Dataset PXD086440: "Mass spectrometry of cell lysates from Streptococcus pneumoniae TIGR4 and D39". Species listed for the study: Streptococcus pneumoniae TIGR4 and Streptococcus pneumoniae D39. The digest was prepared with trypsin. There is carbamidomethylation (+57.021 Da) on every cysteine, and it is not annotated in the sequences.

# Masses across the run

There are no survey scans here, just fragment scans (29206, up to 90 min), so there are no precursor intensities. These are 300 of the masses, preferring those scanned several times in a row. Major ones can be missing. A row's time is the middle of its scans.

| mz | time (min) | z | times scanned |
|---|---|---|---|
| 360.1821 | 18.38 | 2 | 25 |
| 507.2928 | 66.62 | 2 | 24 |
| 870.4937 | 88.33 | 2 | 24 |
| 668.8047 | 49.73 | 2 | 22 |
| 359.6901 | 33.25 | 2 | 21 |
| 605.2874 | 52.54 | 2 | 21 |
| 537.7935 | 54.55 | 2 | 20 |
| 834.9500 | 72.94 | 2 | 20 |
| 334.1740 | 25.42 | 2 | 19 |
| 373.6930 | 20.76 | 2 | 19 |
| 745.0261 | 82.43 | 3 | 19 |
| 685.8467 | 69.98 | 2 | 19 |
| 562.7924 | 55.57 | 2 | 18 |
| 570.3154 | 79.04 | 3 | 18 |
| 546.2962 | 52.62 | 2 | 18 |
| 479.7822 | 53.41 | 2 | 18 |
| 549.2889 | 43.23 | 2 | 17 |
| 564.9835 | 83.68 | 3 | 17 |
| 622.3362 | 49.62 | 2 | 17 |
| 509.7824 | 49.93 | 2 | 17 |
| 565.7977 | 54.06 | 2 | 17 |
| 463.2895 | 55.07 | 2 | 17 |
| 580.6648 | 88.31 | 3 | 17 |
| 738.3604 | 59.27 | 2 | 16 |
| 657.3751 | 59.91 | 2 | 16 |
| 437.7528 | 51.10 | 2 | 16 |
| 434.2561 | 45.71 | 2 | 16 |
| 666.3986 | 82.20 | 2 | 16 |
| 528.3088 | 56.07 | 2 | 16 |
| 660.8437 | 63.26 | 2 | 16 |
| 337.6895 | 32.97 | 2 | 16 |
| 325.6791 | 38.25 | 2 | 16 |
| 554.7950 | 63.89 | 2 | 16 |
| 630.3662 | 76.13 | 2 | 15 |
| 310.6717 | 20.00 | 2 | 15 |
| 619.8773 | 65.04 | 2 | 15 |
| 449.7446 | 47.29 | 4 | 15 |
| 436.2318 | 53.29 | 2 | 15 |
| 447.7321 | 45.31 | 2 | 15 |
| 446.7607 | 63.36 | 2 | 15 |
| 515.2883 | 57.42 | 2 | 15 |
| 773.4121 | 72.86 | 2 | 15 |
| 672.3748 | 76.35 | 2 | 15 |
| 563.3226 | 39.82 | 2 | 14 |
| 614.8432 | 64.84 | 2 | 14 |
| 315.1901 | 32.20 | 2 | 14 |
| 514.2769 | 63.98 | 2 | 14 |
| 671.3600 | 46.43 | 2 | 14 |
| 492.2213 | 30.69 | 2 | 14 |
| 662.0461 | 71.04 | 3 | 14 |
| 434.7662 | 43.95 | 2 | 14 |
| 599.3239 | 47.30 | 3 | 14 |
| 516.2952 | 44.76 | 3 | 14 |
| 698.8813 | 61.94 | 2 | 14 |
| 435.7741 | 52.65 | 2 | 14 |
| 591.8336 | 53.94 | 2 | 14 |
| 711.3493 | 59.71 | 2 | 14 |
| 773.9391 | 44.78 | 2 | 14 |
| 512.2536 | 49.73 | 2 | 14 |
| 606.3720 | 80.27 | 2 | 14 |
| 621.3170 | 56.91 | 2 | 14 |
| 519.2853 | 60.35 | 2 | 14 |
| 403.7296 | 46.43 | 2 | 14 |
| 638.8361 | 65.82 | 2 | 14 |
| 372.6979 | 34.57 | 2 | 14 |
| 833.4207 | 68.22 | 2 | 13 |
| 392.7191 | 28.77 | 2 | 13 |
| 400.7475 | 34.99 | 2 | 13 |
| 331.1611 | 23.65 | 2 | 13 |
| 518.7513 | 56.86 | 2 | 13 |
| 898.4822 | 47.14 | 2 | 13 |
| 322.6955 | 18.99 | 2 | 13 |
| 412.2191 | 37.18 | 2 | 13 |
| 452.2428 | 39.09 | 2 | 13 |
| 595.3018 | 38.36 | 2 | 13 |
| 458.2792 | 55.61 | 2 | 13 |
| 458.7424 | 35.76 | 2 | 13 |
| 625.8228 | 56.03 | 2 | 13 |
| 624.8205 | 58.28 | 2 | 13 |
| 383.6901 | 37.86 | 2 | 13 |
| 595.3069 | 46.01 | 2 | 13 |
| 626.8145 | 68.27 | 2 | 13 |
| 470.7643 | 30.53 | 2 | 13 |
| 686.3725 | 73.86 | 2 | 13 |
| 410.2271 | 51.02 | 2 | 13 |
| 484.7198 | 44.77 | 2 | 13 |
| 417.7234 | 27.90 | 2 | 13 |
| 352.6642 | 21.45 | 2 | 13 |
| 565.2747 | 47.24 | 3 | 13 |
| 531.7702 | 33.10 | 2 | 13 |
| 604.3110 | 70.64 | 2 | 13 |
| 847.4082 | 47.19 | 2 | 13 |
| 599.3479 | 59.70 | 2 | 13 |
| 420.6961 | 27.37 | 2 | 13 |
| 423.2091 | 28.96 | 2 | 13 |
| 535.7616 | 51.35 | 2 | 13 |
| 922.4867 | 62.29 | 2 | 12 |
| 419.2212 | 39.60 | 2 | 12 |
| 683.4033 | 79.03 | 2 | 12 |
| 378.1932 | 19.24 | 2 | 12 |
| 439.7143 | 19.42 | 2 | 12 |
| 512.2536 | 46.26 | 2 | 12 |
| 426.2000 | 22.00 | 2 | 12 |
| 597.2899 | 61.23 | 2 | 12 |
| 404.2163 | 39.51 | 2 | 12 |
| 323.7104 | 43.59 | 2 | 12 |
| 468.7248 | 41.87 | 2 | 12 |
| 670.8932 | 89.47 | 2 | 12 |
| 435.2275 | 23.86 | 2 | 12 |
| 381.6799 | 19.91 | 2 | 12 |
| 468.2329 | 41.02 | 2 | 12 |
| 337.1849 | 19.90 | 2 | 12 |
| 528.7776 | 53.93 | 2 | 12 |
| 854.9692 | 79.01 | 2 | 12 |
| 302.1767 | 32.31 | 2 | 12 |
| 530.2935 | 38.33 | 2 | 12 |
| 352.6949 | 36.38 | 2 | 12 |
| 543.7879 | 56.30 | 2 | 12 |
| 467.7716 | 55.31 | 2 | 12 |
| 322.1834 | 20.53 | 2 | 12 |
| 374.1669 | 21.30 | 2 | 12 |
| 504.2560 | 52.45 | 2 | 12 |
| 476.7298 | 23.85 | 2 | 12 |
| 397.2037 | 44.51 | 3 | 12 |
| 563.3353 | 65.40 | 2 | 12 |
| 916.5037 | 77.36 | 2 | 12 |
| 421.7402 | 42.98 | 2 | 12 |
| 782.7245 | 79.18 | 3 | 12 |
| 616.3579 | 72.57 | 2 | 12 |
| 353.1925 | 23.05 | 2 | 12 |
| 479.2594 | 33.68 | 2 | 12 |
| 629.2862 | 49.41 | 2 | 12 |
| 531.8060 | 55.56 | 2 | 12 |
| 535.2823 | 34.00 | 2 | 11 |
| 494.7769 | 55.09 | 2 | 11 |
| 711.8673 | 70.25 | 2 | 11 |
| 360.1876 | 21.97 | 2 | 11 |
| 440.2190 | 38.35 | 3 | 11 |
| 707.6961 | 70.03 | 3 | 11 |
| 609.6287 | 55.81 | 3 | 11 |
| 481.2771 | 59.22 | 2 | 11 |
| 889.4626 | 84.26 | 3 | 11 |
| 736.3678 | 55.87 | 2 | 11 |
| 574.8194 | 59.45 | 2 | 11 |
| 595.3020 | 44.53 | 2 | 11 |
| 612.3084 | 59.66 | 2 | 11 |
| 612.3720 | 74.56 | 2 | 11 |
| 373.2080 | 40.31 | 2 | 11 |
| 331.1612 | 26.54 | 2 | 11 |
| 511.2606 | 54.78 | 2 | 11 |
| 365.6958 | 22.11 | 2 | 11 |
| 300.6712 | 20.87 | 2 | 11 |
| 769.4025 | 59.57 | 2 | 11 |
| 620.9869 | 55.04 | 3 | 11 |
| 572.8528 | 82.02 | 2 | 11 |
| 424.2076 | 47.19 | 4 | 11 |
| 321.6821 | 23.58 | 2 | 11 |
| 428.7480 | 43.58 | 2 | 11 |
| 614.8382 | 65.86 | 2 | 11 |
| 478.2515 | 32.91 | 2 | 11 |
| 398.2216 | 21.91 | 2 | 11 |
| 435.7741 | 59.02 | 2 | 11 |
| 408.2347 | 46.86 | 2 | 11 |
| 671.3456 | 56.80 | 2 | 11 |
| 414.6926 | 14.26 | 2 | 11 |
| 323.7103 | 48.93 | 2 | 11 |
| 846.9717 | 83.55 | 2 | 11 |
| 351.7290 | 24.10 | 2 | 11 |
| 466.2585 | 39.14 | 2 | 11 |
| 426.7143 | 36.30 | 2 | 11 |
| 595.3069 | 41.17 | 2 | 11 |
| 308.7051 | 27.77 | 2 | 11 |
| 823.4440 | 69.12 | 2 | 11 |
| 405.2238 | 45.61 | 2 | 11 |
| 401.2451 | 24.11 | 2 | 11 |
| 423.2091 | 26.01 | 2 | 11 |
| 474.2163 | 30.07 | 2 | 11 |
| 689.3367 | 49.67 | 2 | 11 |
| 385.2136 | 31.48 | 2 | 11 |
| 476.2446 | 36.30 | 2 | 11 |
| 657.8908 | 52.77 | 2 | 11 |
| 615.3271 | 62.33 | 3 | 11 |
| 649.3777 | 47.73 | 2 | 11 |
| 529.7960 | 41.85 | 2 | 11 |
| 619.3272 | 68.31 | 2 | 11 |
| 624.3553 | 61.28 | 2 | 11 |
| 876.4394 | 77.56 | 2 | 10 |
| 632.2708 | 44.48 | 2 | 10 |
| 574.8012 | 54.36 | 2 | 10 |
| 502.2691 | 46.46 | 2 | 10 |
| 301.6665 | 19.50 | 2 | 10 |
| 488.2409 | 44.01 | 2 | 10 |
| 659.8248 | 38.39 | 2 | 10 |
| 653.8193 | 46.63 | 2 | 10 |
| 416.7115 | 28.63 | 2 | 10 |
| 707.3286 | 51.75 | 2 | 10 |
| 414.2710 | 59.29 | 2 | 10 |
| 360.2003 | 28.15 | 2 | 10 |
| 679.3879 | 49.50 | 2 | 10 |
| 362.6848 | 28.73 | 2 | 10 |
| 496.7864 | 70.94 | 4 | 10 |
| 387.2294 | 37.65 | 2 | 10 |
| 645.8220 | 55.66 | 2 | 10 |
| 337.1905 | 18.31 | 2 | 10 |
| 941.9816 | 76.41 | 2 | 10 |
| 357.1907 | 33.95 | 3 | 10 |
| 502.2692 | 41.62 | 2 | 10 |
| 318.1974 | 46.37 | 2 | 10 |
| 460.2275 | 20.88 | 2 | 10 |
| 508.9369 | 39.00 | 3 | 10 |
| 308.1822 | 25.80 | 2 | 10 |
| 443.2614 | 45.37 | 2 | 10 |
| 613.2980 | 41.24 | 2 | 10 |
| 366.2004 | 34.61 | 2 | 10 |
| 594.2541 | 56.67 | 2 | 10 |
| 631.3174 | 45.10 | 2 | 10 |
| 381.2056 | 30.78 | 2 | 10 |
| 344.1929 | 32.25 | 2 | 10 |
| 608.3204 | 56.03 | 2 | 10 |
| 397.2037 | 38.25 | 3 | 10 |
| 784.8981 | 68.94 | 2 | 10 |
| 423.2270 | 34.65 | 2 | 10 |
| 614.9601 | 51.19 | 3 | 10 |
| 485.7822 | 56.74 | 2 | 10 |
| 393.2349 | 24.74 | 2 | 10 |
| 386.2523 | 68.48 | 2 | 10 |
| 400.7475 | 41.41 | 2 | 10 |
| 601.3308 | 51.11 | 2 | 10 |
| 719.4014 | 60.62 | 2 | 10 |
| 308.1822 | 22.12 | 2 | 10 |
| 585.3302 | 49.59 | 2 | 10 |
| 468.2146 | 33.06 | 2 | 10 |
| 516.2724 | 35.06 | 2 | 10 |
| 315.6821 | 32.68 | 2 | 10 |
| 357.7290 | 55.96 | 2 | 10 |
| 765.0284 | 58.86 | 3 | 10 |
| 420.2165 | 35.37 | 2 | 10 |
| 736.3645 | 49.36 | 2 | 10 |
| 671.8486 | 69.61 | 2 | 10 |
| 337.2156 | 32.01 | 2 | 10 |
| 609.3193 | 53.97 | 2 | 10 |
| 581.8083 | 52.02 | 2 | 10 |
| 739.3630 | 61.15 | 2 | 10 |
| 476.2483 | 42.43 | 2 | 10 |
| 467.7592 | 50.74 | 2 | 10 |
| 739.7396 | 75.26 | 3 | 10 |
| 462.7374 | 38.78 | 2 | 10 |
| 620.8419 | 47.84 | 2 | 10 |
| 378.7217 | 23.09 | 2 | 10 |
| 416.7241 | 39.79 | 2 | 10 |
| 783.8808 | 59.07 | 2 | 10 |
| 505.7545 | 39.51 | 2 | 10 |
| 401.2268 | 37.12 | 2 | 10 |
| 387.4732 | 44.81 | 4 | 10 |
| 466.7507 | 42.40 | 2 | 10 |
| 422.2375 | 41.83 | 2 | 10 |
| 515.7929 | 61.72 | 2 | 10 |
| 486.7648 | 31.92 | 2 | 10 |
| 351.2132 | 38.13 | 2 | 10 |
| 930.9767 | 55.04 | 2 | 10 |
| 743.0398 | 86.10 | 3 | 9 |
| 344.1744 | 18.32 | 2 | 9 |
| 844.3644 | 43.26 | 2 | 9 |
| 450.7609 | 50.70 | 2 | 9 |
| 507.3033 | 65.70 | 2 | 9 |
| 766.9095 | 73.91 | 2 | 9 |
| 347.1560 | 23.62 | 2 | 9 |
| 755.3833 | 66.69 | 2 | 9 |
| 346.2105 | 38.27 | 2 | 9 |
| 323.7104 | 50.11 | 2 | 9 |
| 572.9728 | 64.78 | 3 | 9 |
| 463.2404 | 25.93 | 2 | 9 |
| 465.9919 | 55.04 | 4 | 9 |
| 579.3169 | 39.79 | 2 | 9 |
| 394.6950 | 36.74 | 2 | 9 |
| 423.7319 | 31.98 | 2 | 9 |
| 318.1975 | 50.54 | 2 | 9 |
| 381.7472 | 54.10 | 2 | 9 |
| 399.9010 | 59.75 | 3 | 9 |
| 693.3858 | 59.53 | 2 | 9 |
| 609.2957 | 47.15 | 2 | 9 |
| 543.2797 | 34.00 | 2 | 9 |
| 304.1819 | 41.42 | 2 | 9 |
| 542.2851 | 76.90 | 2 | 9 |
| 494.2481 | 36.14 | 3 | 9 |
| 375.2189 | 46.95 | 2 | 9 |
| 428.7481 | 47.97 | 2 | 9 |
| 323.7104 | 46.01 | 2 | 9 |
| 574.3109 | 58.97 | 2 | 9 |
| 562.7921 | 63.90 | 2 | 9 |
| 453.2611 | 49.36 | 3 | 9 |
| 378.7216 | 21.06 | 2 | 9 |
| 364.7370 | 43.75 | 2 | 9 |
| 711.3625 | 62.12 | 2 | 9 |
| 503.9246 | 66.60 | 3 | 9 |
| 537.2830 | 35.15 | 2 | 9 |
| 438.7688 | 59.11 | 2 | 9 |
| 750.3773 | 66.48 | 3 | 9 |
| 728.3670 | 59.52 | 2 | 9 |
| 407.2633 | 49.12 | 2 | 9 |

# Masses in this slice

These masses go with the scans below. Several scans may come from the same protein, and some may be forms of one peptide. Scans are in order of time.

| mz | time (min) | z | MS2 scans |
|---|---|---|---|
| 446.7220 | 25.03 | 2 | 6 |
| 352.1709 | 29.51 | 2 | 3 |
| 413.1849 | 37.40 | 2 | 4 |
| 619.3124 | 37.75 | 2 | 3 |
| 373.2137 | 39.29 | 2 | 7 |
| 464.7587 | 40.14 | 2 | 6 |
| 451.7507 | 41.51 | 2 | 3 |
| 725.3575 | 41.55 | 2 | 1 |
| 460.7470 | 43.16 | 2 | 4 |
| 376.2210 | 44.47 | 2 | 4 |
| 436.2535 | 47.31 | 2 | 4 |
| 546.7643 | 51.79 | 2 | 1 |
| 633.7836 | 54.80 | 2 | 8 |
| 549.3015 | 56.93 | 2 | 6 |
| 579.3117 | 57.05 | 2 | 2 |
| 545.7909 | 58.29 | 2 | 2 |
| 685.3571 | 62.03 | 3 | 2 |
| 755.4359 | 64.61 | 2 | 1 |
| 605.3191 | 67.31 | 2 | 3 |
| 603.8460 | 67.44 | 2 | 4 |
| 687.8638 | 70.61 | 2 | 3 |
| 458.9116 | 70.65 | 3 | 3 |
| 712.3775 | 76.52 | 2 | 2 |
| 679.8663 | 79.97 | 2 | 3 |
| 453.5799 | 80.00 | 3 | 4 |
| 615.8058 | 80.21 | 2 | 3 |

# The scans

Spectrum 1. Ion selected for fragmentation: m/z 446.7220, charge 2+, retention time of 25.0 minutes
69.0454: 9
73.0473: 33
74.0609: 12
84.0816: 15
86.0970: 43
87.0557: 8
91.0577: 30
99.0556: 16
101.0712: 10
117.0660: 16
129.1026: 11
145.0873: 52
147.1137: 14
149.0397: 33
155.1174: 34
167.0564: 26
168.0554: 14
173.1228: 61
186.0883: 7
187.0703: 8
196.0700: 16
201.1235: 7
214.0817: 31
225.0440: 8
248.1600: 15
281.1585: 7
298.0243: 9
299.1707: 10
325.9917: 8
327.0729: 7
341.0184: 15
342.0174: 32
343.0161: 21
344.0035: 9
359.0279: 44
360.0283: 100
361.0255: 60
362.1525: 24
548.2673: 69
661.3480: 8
Best hit: GSSIGENTK
Conf.: 99%
From: Bifunctional protein GlmU (glmU, Q04KU2)
Explained peaks:
74.0609  immonium T
84.0816  immonium K-NH3
86.0970  immonium L/I
87.0557  immonium N
117.0660  a2
129.1026  y1-H2O
147.1137  y1
214.0817  b3-H2O
248.1600  y2
548.2673  y5
661.3480  y6

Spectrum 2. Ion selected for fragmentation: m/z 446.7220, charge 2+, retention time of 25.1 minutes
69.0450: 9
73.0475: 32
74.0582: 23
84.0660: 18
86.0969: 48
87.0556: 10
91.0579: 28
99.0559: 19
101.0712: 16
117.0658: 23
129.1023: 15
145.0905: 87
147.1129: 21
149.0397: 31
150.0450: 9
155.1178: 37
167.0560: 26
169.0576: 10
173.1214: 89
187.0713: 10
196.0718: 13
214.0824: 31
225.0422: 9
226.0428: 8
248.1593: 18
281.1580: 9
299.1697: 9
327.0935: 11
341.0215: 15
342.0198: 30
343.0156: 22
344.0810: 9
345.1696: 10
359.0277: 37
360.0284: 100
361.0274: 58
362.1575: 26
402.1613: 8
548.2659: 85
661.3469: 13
Same precursor as scan 1 and at about the same time. Recurring here: that scan's y1, y2, y5 and y6.
Best hit: GSSIGENTK
Conf.: 99%
From: Bifunctional protein GlmU (glmU, Q04KU2)
Explained peaks:
86.0969  immonium L/I
87.0556  immonium N
117.0658  a2
129.1023  y1-H2O
147.1129  y1
214.0824  b3-H2O
248.1593  y2
402.1613  internal-GENT
548.2659  y5
661.3469  y6

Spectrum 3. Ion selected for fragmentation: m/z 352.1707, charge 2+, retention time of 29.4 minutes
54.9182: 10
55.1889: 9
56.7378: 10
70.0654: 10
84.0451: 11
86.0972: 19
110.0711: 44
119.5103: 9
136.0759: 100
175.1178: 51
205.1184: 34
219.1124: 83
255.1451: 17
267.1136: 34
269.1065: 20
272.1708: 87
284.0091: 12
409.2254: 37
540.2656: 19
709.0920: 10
Best hit: no reliable match

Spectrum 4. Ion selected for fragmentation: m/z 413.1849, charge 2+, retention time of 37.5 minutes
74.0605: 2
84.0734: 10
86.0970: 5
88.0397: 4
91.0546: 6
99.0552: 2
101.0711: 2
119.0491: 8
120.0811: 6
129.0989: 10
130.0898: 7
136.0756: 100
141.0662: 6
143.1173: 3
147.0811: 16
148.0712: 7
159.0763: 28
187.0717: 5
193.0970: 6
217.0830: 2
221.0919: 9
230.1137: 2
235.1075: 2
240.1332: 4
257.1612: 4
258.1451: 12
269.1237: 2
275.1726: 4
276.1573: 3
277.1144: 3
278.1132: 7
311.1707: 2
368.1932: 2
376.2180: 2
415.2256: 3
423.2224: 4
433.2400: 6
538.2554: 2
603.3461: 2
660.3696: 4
Best hit: DATDFEK
Conf.: 98%
From: Bifunctional protein GlmU (glmU, Q04KU2)
Explained peaks:
74.0605  immonium T
88.0397  a1
120.0811  immonium F
159.0763  a2
187.0717  b2
258.1451  y2-H2O
276.1573  y2
423.2224  y3
538.2554  y4
Probable co-eluting peptide: YGGLGTQK [z=2] - b2 221.0919, y2 275.1726, b3 278.1132, y3 376.2180, y4 433.2400, y6 603.3461, y7 660.3696

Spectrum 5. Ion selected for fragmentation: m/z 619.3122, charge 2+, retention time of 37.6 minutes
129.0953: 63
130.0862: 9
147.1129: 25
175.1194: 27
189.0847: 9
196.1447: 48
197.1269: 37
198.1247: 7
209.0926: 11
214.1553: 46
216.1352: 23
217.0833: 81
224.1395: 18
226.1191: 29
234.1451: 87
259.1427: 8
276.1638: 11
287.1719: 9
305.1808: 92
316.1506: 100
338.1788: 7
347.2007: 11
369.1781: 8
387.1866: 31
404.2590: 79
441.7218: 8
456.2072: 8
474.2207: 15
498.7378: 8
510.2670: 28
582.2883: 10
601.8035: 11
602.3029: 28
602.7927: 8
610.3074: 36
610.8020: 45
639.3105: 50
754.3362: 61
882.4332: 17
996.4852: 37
Best hit: QINKDEYATR
Conf.: 99%
From: Bifunctional protein GlmU (glmU, Q04KU2)
Explained peaks:
175.1194  y1
214.1553  a2
224.1395  b2-H2O
259.1427  y2-NH3
276.1638  y2
338.1788  b3-H2O
347.2007  y3
441.7218  y7^2
498.7378  y8^2
510.2670  y4
582.2883  b5-NH3
610.3074  prec-H2O^2
610.8020  prec-NH3^2
639.3105  y5
754.3362  y6
882.4332  y7
996.4852  y8

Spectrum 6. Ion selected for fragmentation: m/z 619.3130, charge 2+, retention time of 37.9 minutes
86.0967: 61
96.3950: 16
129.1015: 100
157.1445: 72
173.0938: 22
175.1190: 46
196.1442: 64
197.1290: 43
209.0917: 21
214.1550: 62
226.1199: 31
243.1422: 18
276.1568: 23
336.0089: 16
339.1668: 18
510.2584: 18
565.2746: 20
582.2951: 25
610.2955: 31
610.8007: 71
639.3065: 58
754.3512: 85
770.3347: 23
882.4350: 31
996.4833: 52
The same precursor as scan 5 and at about the same time. The peaks in common include that scan's y1, y4, y5, y6, y7 and y8.
Best hit: QINKDEYATR
Conf.: 99%
From: Bifunctional protein GlmU (glmU, Q04KU2)
Explained peaks:
86.0967  immonium L/I
173.0938  internal-AT
175.1190  y1
214.1550  a2
339.1668  b3-NH3
510.2584  y4
582.2951  b5-NH3
610.2955  prec-H2O^2
610.8007  prec-NH3^2
639.3065  y5
754.3512  y6
882.4350  y7
996.4833  y8

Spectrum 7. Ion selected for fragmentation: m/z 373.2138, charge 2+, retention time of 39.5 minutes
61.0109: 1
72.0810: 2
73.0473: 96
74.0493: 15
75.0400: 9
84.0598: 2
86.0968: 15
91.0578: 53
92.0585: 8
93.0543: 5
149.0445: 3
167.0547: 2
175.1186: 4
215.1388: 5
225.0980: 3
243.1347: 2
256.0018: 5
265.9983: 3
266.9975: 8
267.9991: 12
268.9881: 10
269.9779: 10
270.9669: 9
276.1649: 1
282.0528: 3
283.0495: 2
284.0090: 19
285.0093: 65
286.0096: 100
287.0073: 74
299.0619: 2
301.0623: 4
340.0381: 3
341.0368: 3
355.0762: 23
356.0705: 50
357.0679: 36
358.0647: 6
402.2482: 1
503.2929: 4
Best hit: IETGGLR
Conf.: 85%
From: Pseudouridine synthase (rluD, A0A0H2ZLJ4)
Explained peaks:
86.0968  immonium L/I
175.1186  y1
215.1388  a2
243.1347  b2
402.2482  y4
503.2929  y5

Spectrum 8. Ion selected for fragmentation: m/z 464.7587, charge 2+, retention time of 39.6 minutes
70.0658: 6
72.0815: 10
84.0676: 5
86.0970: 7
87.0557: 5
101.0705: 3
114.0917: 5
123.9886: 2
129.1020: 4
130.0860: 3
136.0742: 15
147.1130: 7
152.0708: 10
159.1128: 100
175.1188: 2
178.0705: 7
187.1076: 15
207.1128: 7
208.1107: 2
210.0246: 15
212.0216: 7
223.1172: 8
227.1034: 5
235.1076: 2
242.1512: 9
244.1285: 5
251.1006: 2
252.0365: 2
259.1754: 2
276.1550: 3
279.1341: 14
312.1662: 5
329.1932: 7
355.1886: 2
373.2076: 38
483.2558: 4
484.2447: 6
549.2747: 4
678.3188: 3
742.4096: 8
Best hit: SVGAIQPEK
Conf.: 99%
From: Bifunctional protein GlmU (glmU, Q04KU2)
Explained peaks:
70.0658  immonium P
72.0815  immonium V
86.0970  immonium L/I
101.0705  immonium Q
129.1020  y1-H2O
130.0860  y1-NH3
147.1130  y1
159.1128  a2
187.1076  b2
227.1034  internal-PE
242.1512  internal-IQ
244.1285  b3
276.1550  y2
373.2076  y3
483.2558  y4-H2O
484.2447  y4-NH3
742.4096  y7

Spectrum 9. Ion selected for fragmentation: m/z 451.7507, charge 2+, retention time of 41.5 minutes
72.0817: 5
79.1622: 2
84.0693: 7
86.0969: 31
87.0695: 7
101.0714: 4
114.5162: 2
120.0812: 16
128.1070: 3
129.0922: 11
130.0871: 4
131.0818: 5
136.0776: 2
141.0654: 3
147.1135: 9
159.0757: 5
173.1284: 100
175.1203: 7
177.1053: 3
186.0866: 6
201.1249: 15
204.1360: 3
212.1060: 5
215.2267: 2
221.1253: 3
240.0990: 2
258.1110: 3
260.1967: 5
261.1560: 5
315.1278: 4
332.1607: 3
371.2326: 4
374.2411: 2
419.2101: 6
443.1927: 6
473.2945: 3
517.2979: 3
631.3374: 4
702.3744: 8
Best hit: SLANEQIK
Conf.: 99%
From: Pseudouridine synthase (rluD, A0A0H2ZLJ4)
Explained peaks:
86.0969  immonium L/I
101.0714  immonium Q
130.0871  y1-NH3
147.1135  y1
173.1284  a2
186.0866  internal-AN
201.1249  b2
260.1967  y2
315.1278  internal-ANE
371.2326  y3-NH3
517.2979  y4
631.3374  y5
702.3744  y6

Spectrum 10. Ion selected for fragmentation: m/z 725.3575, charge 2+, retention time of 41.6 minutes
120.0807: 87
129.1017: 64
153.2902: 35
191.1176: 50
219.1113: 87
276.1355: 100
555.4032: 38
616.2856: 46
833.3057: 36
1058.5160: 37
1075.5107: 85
Best hit: FAGVGATDRENNAK
Conf.: 60%
From: dITP/XTP pyrophosphatase (SPD_1660, A0A0H2ZMR5), if the peptide is right
Explained peaks:
120.0807  immonium F
129.1017  y1-H2O
191.1176  a2
219.1113  b2
276.1355  b3
1075.5107  y10

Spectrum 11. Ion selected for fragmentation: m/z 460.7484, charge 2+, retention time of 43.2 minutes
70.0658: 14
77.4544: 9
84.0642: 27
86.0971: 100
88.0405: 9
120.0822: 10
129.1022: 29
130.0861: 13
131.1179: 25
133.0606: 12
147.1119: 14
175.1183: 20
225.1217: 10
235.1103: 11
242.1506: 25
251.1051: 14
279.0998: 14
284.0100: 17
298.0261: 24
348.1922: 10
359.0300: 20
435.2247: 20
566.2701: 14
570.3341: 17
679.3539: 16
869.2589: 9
Best hit: IQLMSNSK
Conf.: 99%
From: Elongation factor 4 (lepA, Q97QK5)
Explained peaks:
86.0971  immonium L/I
129.1022  y1-H2O
130.0861  y1-NH3
147.1119  y1
225.1217  b2-NH3
242.1506  b2
348.1922  y3
435.2247  y4
566.2701  y5
679.3539  y6

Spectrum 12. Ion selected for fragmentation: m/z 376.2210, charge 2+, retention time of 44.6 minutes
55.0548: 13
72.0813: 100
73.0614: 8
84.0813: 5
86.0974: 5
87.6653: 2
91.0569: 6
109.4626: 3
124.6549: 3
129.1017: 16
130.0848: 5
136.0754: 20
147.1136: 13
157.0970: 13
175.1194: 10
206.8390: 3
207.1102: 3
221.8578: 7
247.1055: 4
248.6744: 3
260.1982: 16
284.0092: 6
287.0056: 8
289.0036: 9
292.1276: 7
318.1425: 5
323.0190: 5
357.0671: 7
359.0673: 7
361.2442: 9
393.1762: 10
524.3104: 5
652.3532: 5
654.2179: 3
Best hit: VGAYTLK
Conf.: 99%
From: Bifunctional protein GlmU (glmU, Q04KU2)
Explained peaks:
72.0813  immonium V
84.0813  immonium K-NH3
86.0974  immonium L/I
129.1017  a2
130.0848  y1-NH3
136.0754  immonium Y
147.1136  y1
157.0970  b2
260.1982  y2
361.2442  y3
393.1762  internal-GAYT
524.3104  y4

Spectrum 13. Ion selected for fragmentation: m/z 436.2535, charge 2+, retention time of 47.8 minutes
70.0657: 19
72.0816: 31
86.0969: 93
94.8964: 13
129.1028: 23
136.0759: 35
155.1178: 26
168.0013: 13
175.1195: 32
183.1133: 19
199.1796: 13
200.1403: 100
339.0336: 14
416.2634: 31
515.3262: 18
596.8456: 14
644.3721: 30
Best hit: NLEVIQR
Conf.: 80%
From: dITP/XTP pyrophosphatase (SPD_1660, A0A0H2ZMR5), if the peptide is right
Explained peaks:
72.0816  immonium V
86.0969  immonium L/I
175.1195  y1
200.1403  a2
416.2634  y3
515.3262  y4
644.3721  y5

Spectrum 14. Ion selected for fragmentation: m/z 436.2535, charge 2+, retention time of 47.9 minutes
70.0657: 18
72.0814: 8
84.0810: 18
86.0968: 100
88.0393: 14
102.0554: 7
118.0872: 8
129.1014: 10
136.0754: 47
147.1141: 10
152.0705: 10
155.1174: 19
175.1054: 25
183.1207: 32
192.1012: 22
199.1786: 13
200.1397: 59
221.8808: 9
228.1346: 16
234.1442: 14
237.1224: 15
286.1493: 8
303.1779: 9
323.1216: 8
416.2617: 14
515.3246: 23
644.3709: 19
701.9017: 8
Best hit: NLEVIQR
Conf.: 75%
From: dITP/XTP pyrophosphatase (SPD_1660, A0A0H2ZMR5), if the peptide is right
Explained peaks:
72.0814  immonium V
86.0968  immonium L/I
102.0554  immonium E
200.1397  a2
228.1346  b2
286.1493  y2-NH3
303.1779  y2
416.2617  y3
515.3246  y4
644.3709  y5

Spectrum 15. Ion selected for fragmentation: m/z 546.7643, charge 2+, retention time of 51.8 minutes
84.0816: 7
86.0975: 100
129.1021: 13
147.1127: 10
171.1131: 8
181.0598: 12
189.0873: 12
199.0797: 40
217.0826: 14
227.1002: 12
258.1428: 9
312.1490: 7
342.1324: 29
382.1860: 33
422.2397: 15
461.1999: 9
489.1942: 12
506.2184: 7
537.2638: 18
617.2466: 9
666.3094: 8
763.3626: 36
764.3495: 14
Best hit: ESLPEDFQK
Conf.: 99%
From: Acetyl-coenzyme A carboxylase carboxyl transferase subunit beta (accD, P0CC08)
Explained peaks:
84.0816  immonium K-NH3
86.0975  immonium L/I
129.1021  y1-H2O
147.1127  y1
189.0873  a2
217.0826  b2
258.1428  y2-NH3
342.1324  internal-PED
382.1860  y6^2
422.2397  y3
489.1942  internal-PEDF
537.2638  y4
666.3094  y5
763.3626  y6

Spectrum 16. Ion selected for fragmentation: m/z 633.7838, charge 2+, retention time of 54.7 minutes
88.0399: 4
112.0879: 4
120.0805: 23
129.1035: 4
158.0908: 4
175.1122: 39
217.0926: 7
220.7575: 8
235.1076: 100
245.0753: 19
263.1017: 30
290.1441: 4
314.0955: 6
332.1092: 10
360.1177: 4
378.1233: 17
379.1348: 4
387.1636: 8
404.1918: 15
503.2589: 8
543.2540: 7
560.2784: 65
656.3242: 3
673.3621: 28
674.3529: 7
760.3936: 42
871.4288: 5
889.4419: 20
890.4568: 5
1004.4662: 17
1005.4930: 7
Best hit: DFDESLGVNDR
Conf.: 99%
From: Bifunctional protein GlmU (glmU, Q04KU2)
Explained peaks:
88.0399  a1
112.0879  immonium R-NH3
120.0805  immonium F
158.0908  y1-NH3
235.1076  a2
245.0753  internal-DE
263.1017  b2
290.1441  y2
314.0955  internal-DES-H2O
332.1092  internal-DES
360.1177  b3-H2O
378.1233  b3
387.1636  y3-NH3
404.1918  y3
503.2589  y4
543.2540  y5-NH3
560.2784  y5
656.3242  y6-NH3
673.3621  y6
760.3936  y7
871.4288  y8-H2O
889.4419  y8
1004.4662  y9

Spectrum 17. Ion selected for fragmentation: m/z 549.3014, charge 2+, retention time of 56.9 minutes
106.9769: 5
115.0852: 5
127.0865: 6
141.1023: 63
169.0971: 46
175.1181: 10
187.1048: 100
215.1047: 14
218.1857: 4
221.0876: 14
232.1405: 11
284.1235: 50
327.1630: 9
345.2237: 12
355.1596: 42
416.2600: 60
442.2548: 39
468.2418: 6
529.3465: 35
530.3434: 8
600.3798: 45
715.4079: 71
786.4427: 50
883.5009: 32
Best hit: DVPADAIAIGR
Conf.: 99%
From: Bifunctional protein GlmU (glmU, Q04KU2)
Explained peaks:
141.1023  internal-PA-CO
169.0971  internal-PA
175.1181  y1
187.1048  a2
215.1047  b2
232.1405  y2
284.1235  internal-PAD
345.2237  y3
355.1596  internal-PADA
416.2600  y4
442.2548  y9^2
468.2418  internal-PADAI
529.3465  y5
600.3798  y6
715.4079  y7
786.4427  y8
883.5009  y9

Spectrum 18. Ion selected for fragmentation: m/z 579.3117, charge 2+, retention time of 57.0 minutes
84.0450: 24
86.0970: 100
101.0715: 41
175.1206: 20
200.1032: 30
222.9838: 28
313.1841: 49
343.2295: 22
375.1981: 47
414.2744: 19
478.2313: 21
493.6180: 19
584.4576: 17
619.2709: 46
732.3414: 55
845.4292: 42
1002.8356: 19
Best hit: IAQLIEDAER
Conf.: 99%
From: Phosphosugar-binding transcriptional regulator, putative (SPD_1487, A0A0H2ZPE9)
Explained peaks:
84.0450  immonium E-H2O
86.0970  immonium L/I
101.0715  immonium Q
175.1206  y1
200.1032  internal-AQ
313.1841  b3
375.1981  y3
619.2709  y5
732.3414  y6
845.4292  y7

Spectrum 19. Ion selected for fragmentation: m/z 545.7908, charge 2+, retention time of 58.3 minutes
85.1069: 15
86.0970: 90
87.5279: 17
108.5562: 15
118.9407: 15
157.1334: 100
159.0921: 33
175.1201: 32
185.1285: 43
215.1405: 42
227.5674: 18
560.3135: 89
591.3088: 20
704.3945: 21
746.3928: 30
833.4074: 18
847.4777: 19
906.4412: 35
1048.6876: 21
Best hit: ALSDLSELSR
Conf.: 90%
From: Pseudouridine synthase (rluD, A0A0H2ZLJ4)
Explained peaks:
86.0970  immonium L/I
157.1334  a2
175.1201  y1
185.1285  b2
591.3088  y5
704.3945  y6

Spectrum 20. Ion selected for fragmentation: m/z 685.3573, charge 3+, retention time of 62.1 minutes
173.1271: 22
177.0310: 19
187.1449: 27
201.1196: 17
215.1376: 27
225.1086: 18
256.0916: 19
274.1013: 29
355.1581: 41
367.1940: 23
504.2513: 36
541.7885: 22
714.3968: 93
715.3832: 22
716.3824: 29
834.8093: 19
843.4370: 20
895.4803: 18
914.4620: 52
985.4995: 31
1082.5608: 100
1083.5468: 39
Best hit: VGDTVTLATNPAAEPLHGYK
Conf.: 90%
From: Elongation factor 4 (lepA, Q97QK5)
Explained peaks:
187.1449  internal-TL-CO
215.1376  internal-TL
256.0916  internal-GDT-H2O
274.1013  internal-GDT
355.1581  b4-H2O
367.1940  y3
504.2513  y4
541.7885  y10^2
714.3968  y6
843.4370  y7
914.4620  y8
985.4995  y9
1082.5608  y10

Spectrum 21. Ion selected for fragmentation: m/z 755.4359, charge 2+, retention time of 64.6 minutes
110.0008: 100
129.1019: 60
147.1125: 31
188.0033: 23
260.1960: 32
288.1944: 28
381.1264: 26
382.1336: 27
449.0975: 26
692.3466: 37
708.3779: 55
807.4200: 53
Best hit: TGLHEAVVTGTALIK
Conf.: 90%
From: Acetyl-coenzyme A carboxylase carboxyl transferase subunit beta (accD, P0CC08)
Explained peaks:
129.1019  y1-H2O
147.1125  y1
260.1960  y2
708.3779  b7
807.4200  b8

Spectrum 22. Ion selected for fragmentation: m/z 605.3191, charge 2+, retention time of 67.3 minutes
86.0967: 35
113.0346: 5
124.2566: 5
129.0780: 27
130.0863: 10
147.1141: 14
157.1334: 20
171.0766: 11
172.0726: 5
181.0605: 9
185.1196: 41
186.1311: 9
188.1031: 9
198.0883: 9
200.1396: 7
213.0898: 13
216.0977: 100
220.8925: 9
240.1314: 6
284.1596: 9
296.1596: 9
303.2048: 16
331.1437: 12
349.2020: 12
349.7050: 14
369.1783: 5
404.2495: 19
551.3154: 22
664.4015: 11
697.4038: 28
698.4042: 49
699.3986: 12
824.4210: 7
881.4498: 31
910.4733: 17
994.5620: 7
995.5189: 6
Best hit: TNIGCIFTGVK
Conf.: 99%
From: Saccharopine dehydrogenase (lys1, A0A0H2ZP94)
Explained peaks:
86.0967  immonium L/I
130.0863  y1-NH3
147.1141  y1
188.1031  a2
198.0883  b2-H2O
216.0977  b2
303.2048  y3
331.1437  internal-IGC
369.1783  b4-NH3
404.2495  y4
551.3154  y5
664.4015  y6
824.4210  y7
881.4498  y8

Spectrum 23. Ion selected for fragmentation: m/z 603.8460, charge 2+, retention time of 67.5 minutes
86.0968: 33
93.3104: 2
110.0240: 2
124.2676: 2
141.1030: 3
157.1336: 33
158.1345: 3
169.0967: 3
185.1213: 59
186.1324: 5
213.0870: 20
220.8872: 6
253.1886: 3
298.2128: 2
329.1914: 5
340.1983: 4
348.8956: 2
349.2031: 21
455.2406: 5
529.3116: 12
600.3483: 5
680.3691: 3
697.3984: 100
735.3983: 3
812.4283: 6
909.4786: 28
Best hit: ALLPDPASLGPR
Conf.: 99%
From: Saccharopine dehydrogenase (lys1, A0A0H2ZP94)
Explained peaks:
86.0968  immonium L/I
141.1030  internal-PA-CO
157.1336  a2
169.0967  internal-PA
213.0870  internal-PD
298.2128  b3
329.1914  y3
340.1983  y7-H2O^2
349.2031  y7^2
455.2406  y9^2
529.3116  y5
600.3483  y6
680.3691  y7-NH3
697.3984  y7
812.4283  y8
909.4786  y9

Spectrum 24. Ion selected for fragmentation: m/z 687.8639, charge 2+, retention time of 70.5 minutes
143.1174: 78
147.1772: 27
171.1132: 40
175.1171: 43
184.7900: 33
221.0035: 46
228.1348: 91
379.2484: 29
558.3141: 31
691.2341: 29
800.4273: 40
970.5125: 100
Best hit: VAGISM[+15.9949]LEHVFR
Conf.: 90%
From: Bifunctional protein GlmU (glmU, Q04KU2)
Explained peaks:
143.1174  a2
171.1132  b2
175.1171  y1
228.1348  b3
558.3141  y4
800.4273  y6
970.5125  y8-CH4SO

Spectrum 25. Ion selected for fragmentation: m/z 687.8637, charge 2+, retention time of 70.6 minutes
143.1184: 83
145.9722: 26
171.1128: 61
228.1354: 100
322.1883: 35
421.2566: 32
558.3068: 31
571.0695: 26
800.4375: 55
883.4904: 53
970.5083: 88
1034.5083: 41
Same precursor as scan 24 and at about the same time. Shared peaks include that scan's b2, b3, y4 and y6.
Best hit: VAGISM[+15.9949]LEHVFR
Conf.: 99%
From: Bifunctional protein GlmU (glmU, Q04KU2)
Explained peaks:
143.1184  a2
171.1128  b2
228.1354  b3
322.1883  y2
421.2566  y3
558.3068  y4
800.4375  y6
970.5083  y8-CH4SO
1034.5083  y8

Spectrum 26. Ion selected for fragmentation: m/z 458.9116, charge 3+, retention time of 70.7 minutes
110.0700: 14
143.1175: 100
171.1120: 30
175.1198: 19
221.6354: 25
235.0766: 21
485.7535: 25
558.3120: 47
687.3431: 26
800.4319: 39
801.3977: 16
Same neutral mass as scan 25, at another charge and at about the same time. Shared peaks include that scan's b2, y4 and y6.
Best hit: VAGISM[+15.9949]LEHVFR
Conf.: 90%
From: Bifunctional protein GlmU (glmU, Q04KU2)
Explained peaks:
110.0700  immonium H
143.1175  a2
171.1120  b2
175.1198  y1
235.0766  internal-SM[+15.9949]
558.3120  y4
800.4319  y6

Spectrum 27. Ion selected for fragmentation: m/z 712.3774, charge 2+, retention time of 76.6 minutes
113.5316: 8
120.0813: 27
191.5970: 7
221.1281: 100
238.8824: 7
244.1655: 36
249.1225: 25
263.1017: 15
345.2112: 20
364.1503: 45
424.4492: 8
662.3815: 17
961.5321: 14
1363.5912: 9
Best hit: TFDVAEVGIFTPK
Conf.: 99%
From: Elongation factor 4 (lepA, Q97QK5)
Explained peaks:
120.0813  immonium F
221.1281  a2
244.1655  y2
249.1225  b2
263.1017  internal-FD
345.2112  y3
364.1503  b3
662.3815  y6
961.5321  y9

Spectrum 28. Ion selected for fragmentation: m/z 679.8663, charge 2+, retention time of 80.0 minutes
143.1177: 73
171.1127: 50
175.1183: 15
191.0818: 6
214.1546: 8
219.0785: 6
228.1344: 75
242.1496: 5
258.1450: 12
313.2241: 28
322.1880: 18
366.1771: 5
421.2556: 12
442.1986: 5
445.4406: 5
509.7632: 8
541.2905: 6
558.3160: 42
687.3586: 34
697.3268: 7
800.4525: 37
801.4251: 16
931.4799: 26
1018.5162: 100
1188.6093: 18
Relative to scan 25, the neutral mass is about 15.99 Da lighter. Shared peaks include scan 25's b2, b3, y2, y3, y4 and y6. Moved by the same mass: that scan's y8 to 1018.5162.
Best hit: VAGISMLEHVFR
Conf.: 99%
From: Bifunctional protein GlmU (glmU, Q04KU2)
Explained peaks:
143.1177  a2
171.1127  b2
175.1183  y1
219.0785  internal-SM
228.1344  b3
242.1496  internal-AGI
258.1450  internal-GIS
322.1880  y2
366.1771  internal-EHV
421.2556  y3
509.7632  y8^2
541.2905  b6-H2O
558.3160  y4
687.3586  y5
800.4525  y6
801.4251  b8
931.4799  y7
1018.5162  y8
1188.6093  y10

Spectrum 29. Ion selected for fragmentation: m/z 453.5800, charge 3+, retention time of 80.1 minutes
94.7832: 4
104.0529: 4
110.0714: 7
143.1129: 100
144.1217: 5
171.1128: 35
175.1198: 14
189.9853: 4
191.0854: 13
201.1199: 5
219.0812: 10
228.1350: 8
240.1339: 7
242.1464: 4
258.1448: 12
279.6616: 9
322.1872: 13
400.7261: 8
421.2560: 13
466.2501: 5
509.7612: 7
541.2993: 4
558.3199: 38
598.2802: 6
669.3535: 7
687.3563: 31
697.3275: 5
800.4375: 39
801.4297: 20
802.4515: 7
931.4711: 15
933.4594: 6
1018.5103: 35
Same neutral mass as scan 28, at another charge and at about the same time. The peaks in common include scan 28's y2, y3, y4, y5, y6, y7, y8 and y8^2.
Best hit: VAGISMLEHVFR
Conf.: 99%
From: Bifunctional protein GlmU (glmU, Q04KU2)
Explained peaks:
104.0529  immonium M
110.0714  immonium H
171.1128  b2
175.1198  y1
191.0854  internal-SM-CO
219.0812  internal-SM
228.1350  b3
240.1339  internal-GIS-H2O
258.1448  internal-GIS
279.6616  y4^2
322.1872  y2
400.7261  y6^2
421.2560  y3
466.2501  y7^2
509.7612  y8^2
558.3199  y4
669.3535  y5-H2O
687.3563  y5
800.4375  y6
801.4297  b8
931.4711  y7
1018.5103  y8

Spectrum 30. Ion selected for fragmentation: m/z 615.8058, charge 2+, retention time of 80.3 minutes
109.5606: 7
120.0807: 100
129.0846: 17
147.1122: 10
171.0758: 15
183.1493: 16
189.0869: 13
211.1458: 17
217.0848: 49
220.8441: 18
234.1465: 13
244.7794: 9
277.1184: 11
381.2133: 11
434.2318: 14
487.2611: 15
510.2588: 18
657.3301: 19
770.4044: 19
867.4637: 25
Best hit: TDFPLFEFSK
Conf.: 99%
From: a variant or close relative of dITP/XTP pyrophosphatase (SPD_1660, A0A0H2ZMR5)
Explained peaks:
120.0807  immonium F
147.1122  y1
183.1493  internal-PL-CO
189.0869  a2
211.1458  internal-PL
217.0848  b2
234.1465  y2
277.1184  internal-FE
381.2133  y3
434.2318  y7^2
510.2588  y4
657.3301  y5
770.4044  y6
867.4637  y7

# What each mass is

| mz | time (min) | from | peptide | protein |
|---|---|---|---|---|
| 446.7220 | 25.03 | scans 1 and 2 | GSSIGENTK | glmU |
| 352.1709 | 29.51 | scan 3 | unassigned | - |
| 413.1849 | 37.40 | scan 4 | DATDFEK | glmU |
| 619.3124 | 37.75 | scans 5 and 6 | QINKDEYATR | glmU |
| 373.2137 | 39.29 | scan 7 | IETGGLR | rluD |
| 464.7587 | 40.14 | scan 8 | SVGAIQPEK | glmU |
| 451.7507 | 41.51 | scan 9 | SLANEQIK | rluD |
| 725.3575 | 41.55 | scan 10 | FAGVGATDRENNAK (uncertain) | dITP/XTP pyrophosphatase (A0A0H2ZMR5), if the peptide is right |
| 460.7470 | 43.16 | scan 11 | IQLMSNSK | lepA |
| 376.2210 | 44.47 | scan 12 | VGAYTLK | glmU |
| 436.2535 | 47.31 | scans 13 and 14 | NLEVIQR (uncertain) | dITP/XTP pyrophosphatase (A0A0H2ZMR5), if the peptide is right |
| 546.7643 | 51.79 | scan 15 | ESLPEDFQK | accD |
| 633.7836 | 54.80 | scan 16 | DFDESLGVNDR | glmU |
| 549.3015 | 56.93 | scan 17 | DVPADAIAIGR | glmU |
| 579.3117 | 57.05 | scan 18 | IAQLIEDAER | Phosphosugar-binding transcriptional regulator, putative (A0A0H2ZPE9) |
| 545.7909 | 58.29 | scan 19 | ALSDLSELSR | rluD |
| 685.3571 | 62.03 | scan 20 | VGDTVTLATNPAAEPLHGYK | lepA |
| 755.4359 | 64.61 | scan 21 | TGLHEAVVTGTALIK | accD |
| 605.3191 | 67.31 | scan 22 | TNIGCIFTGVK | lys1 |
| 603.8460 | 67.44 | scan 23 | ALLPDPASLGPR | lys1 |
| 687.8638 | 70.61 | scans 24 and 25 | VAGISM[+15.9949]LEHVFR | glmU |
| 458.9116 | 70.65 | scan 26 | VAGISM[+15.9949]LEHVFR | glmU |
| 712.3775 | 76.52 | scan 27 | TFDVAEVGIFTPK | lepA |
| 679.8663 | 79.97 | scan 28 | VAGISMLEHVFR | glmU |
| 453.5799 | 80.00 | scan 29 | VAGISMLEHVFR | glmU |
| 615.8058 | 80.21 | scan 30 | TDFPLFEFSK | a variant or close relative of dITP/XTP pyrophosphatase (A0A0H2ZMR5) |

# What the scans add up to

- Scans 1, 2, 4, 5, 6, 8, 12, 16, 17, 24, 25, 26, 28 and 29: 8 peptides of Bifunctional protein GlmU (glmU, Q04KU2). These scans cover residues 27-47, 157-163, 212-229, 351-359, 429-439 and 442-451 of its 459 residues.
- Scans 7, 9 and 19: 3 peptides of Pseudouridine synthase (rluD, A0A0H2ZLJ4). These scans cover residues 5-11 and 15-32 of its 295 residues.
- Scans 11, 20 and 27: 3 peptides of Elongation factor 4 (lepA, Q97QK5). These scans cover residues 232-252 and 279-298 of its 607 residues.
- Scans 15 and 21: 2 peptides of Acetyl-coenzyme A carboxylase carboxyl transferase subunit beta (accD, P0CC08). These scans cover residues 108-122 and 245-253 of its 288 residues.
- Scans 22 and 23: 2 peptides of Saccharopine dehydrogenase (lys1, A0A0H2ZP94). These scans cover residues 309-320 and 325-335 of its 419 residues.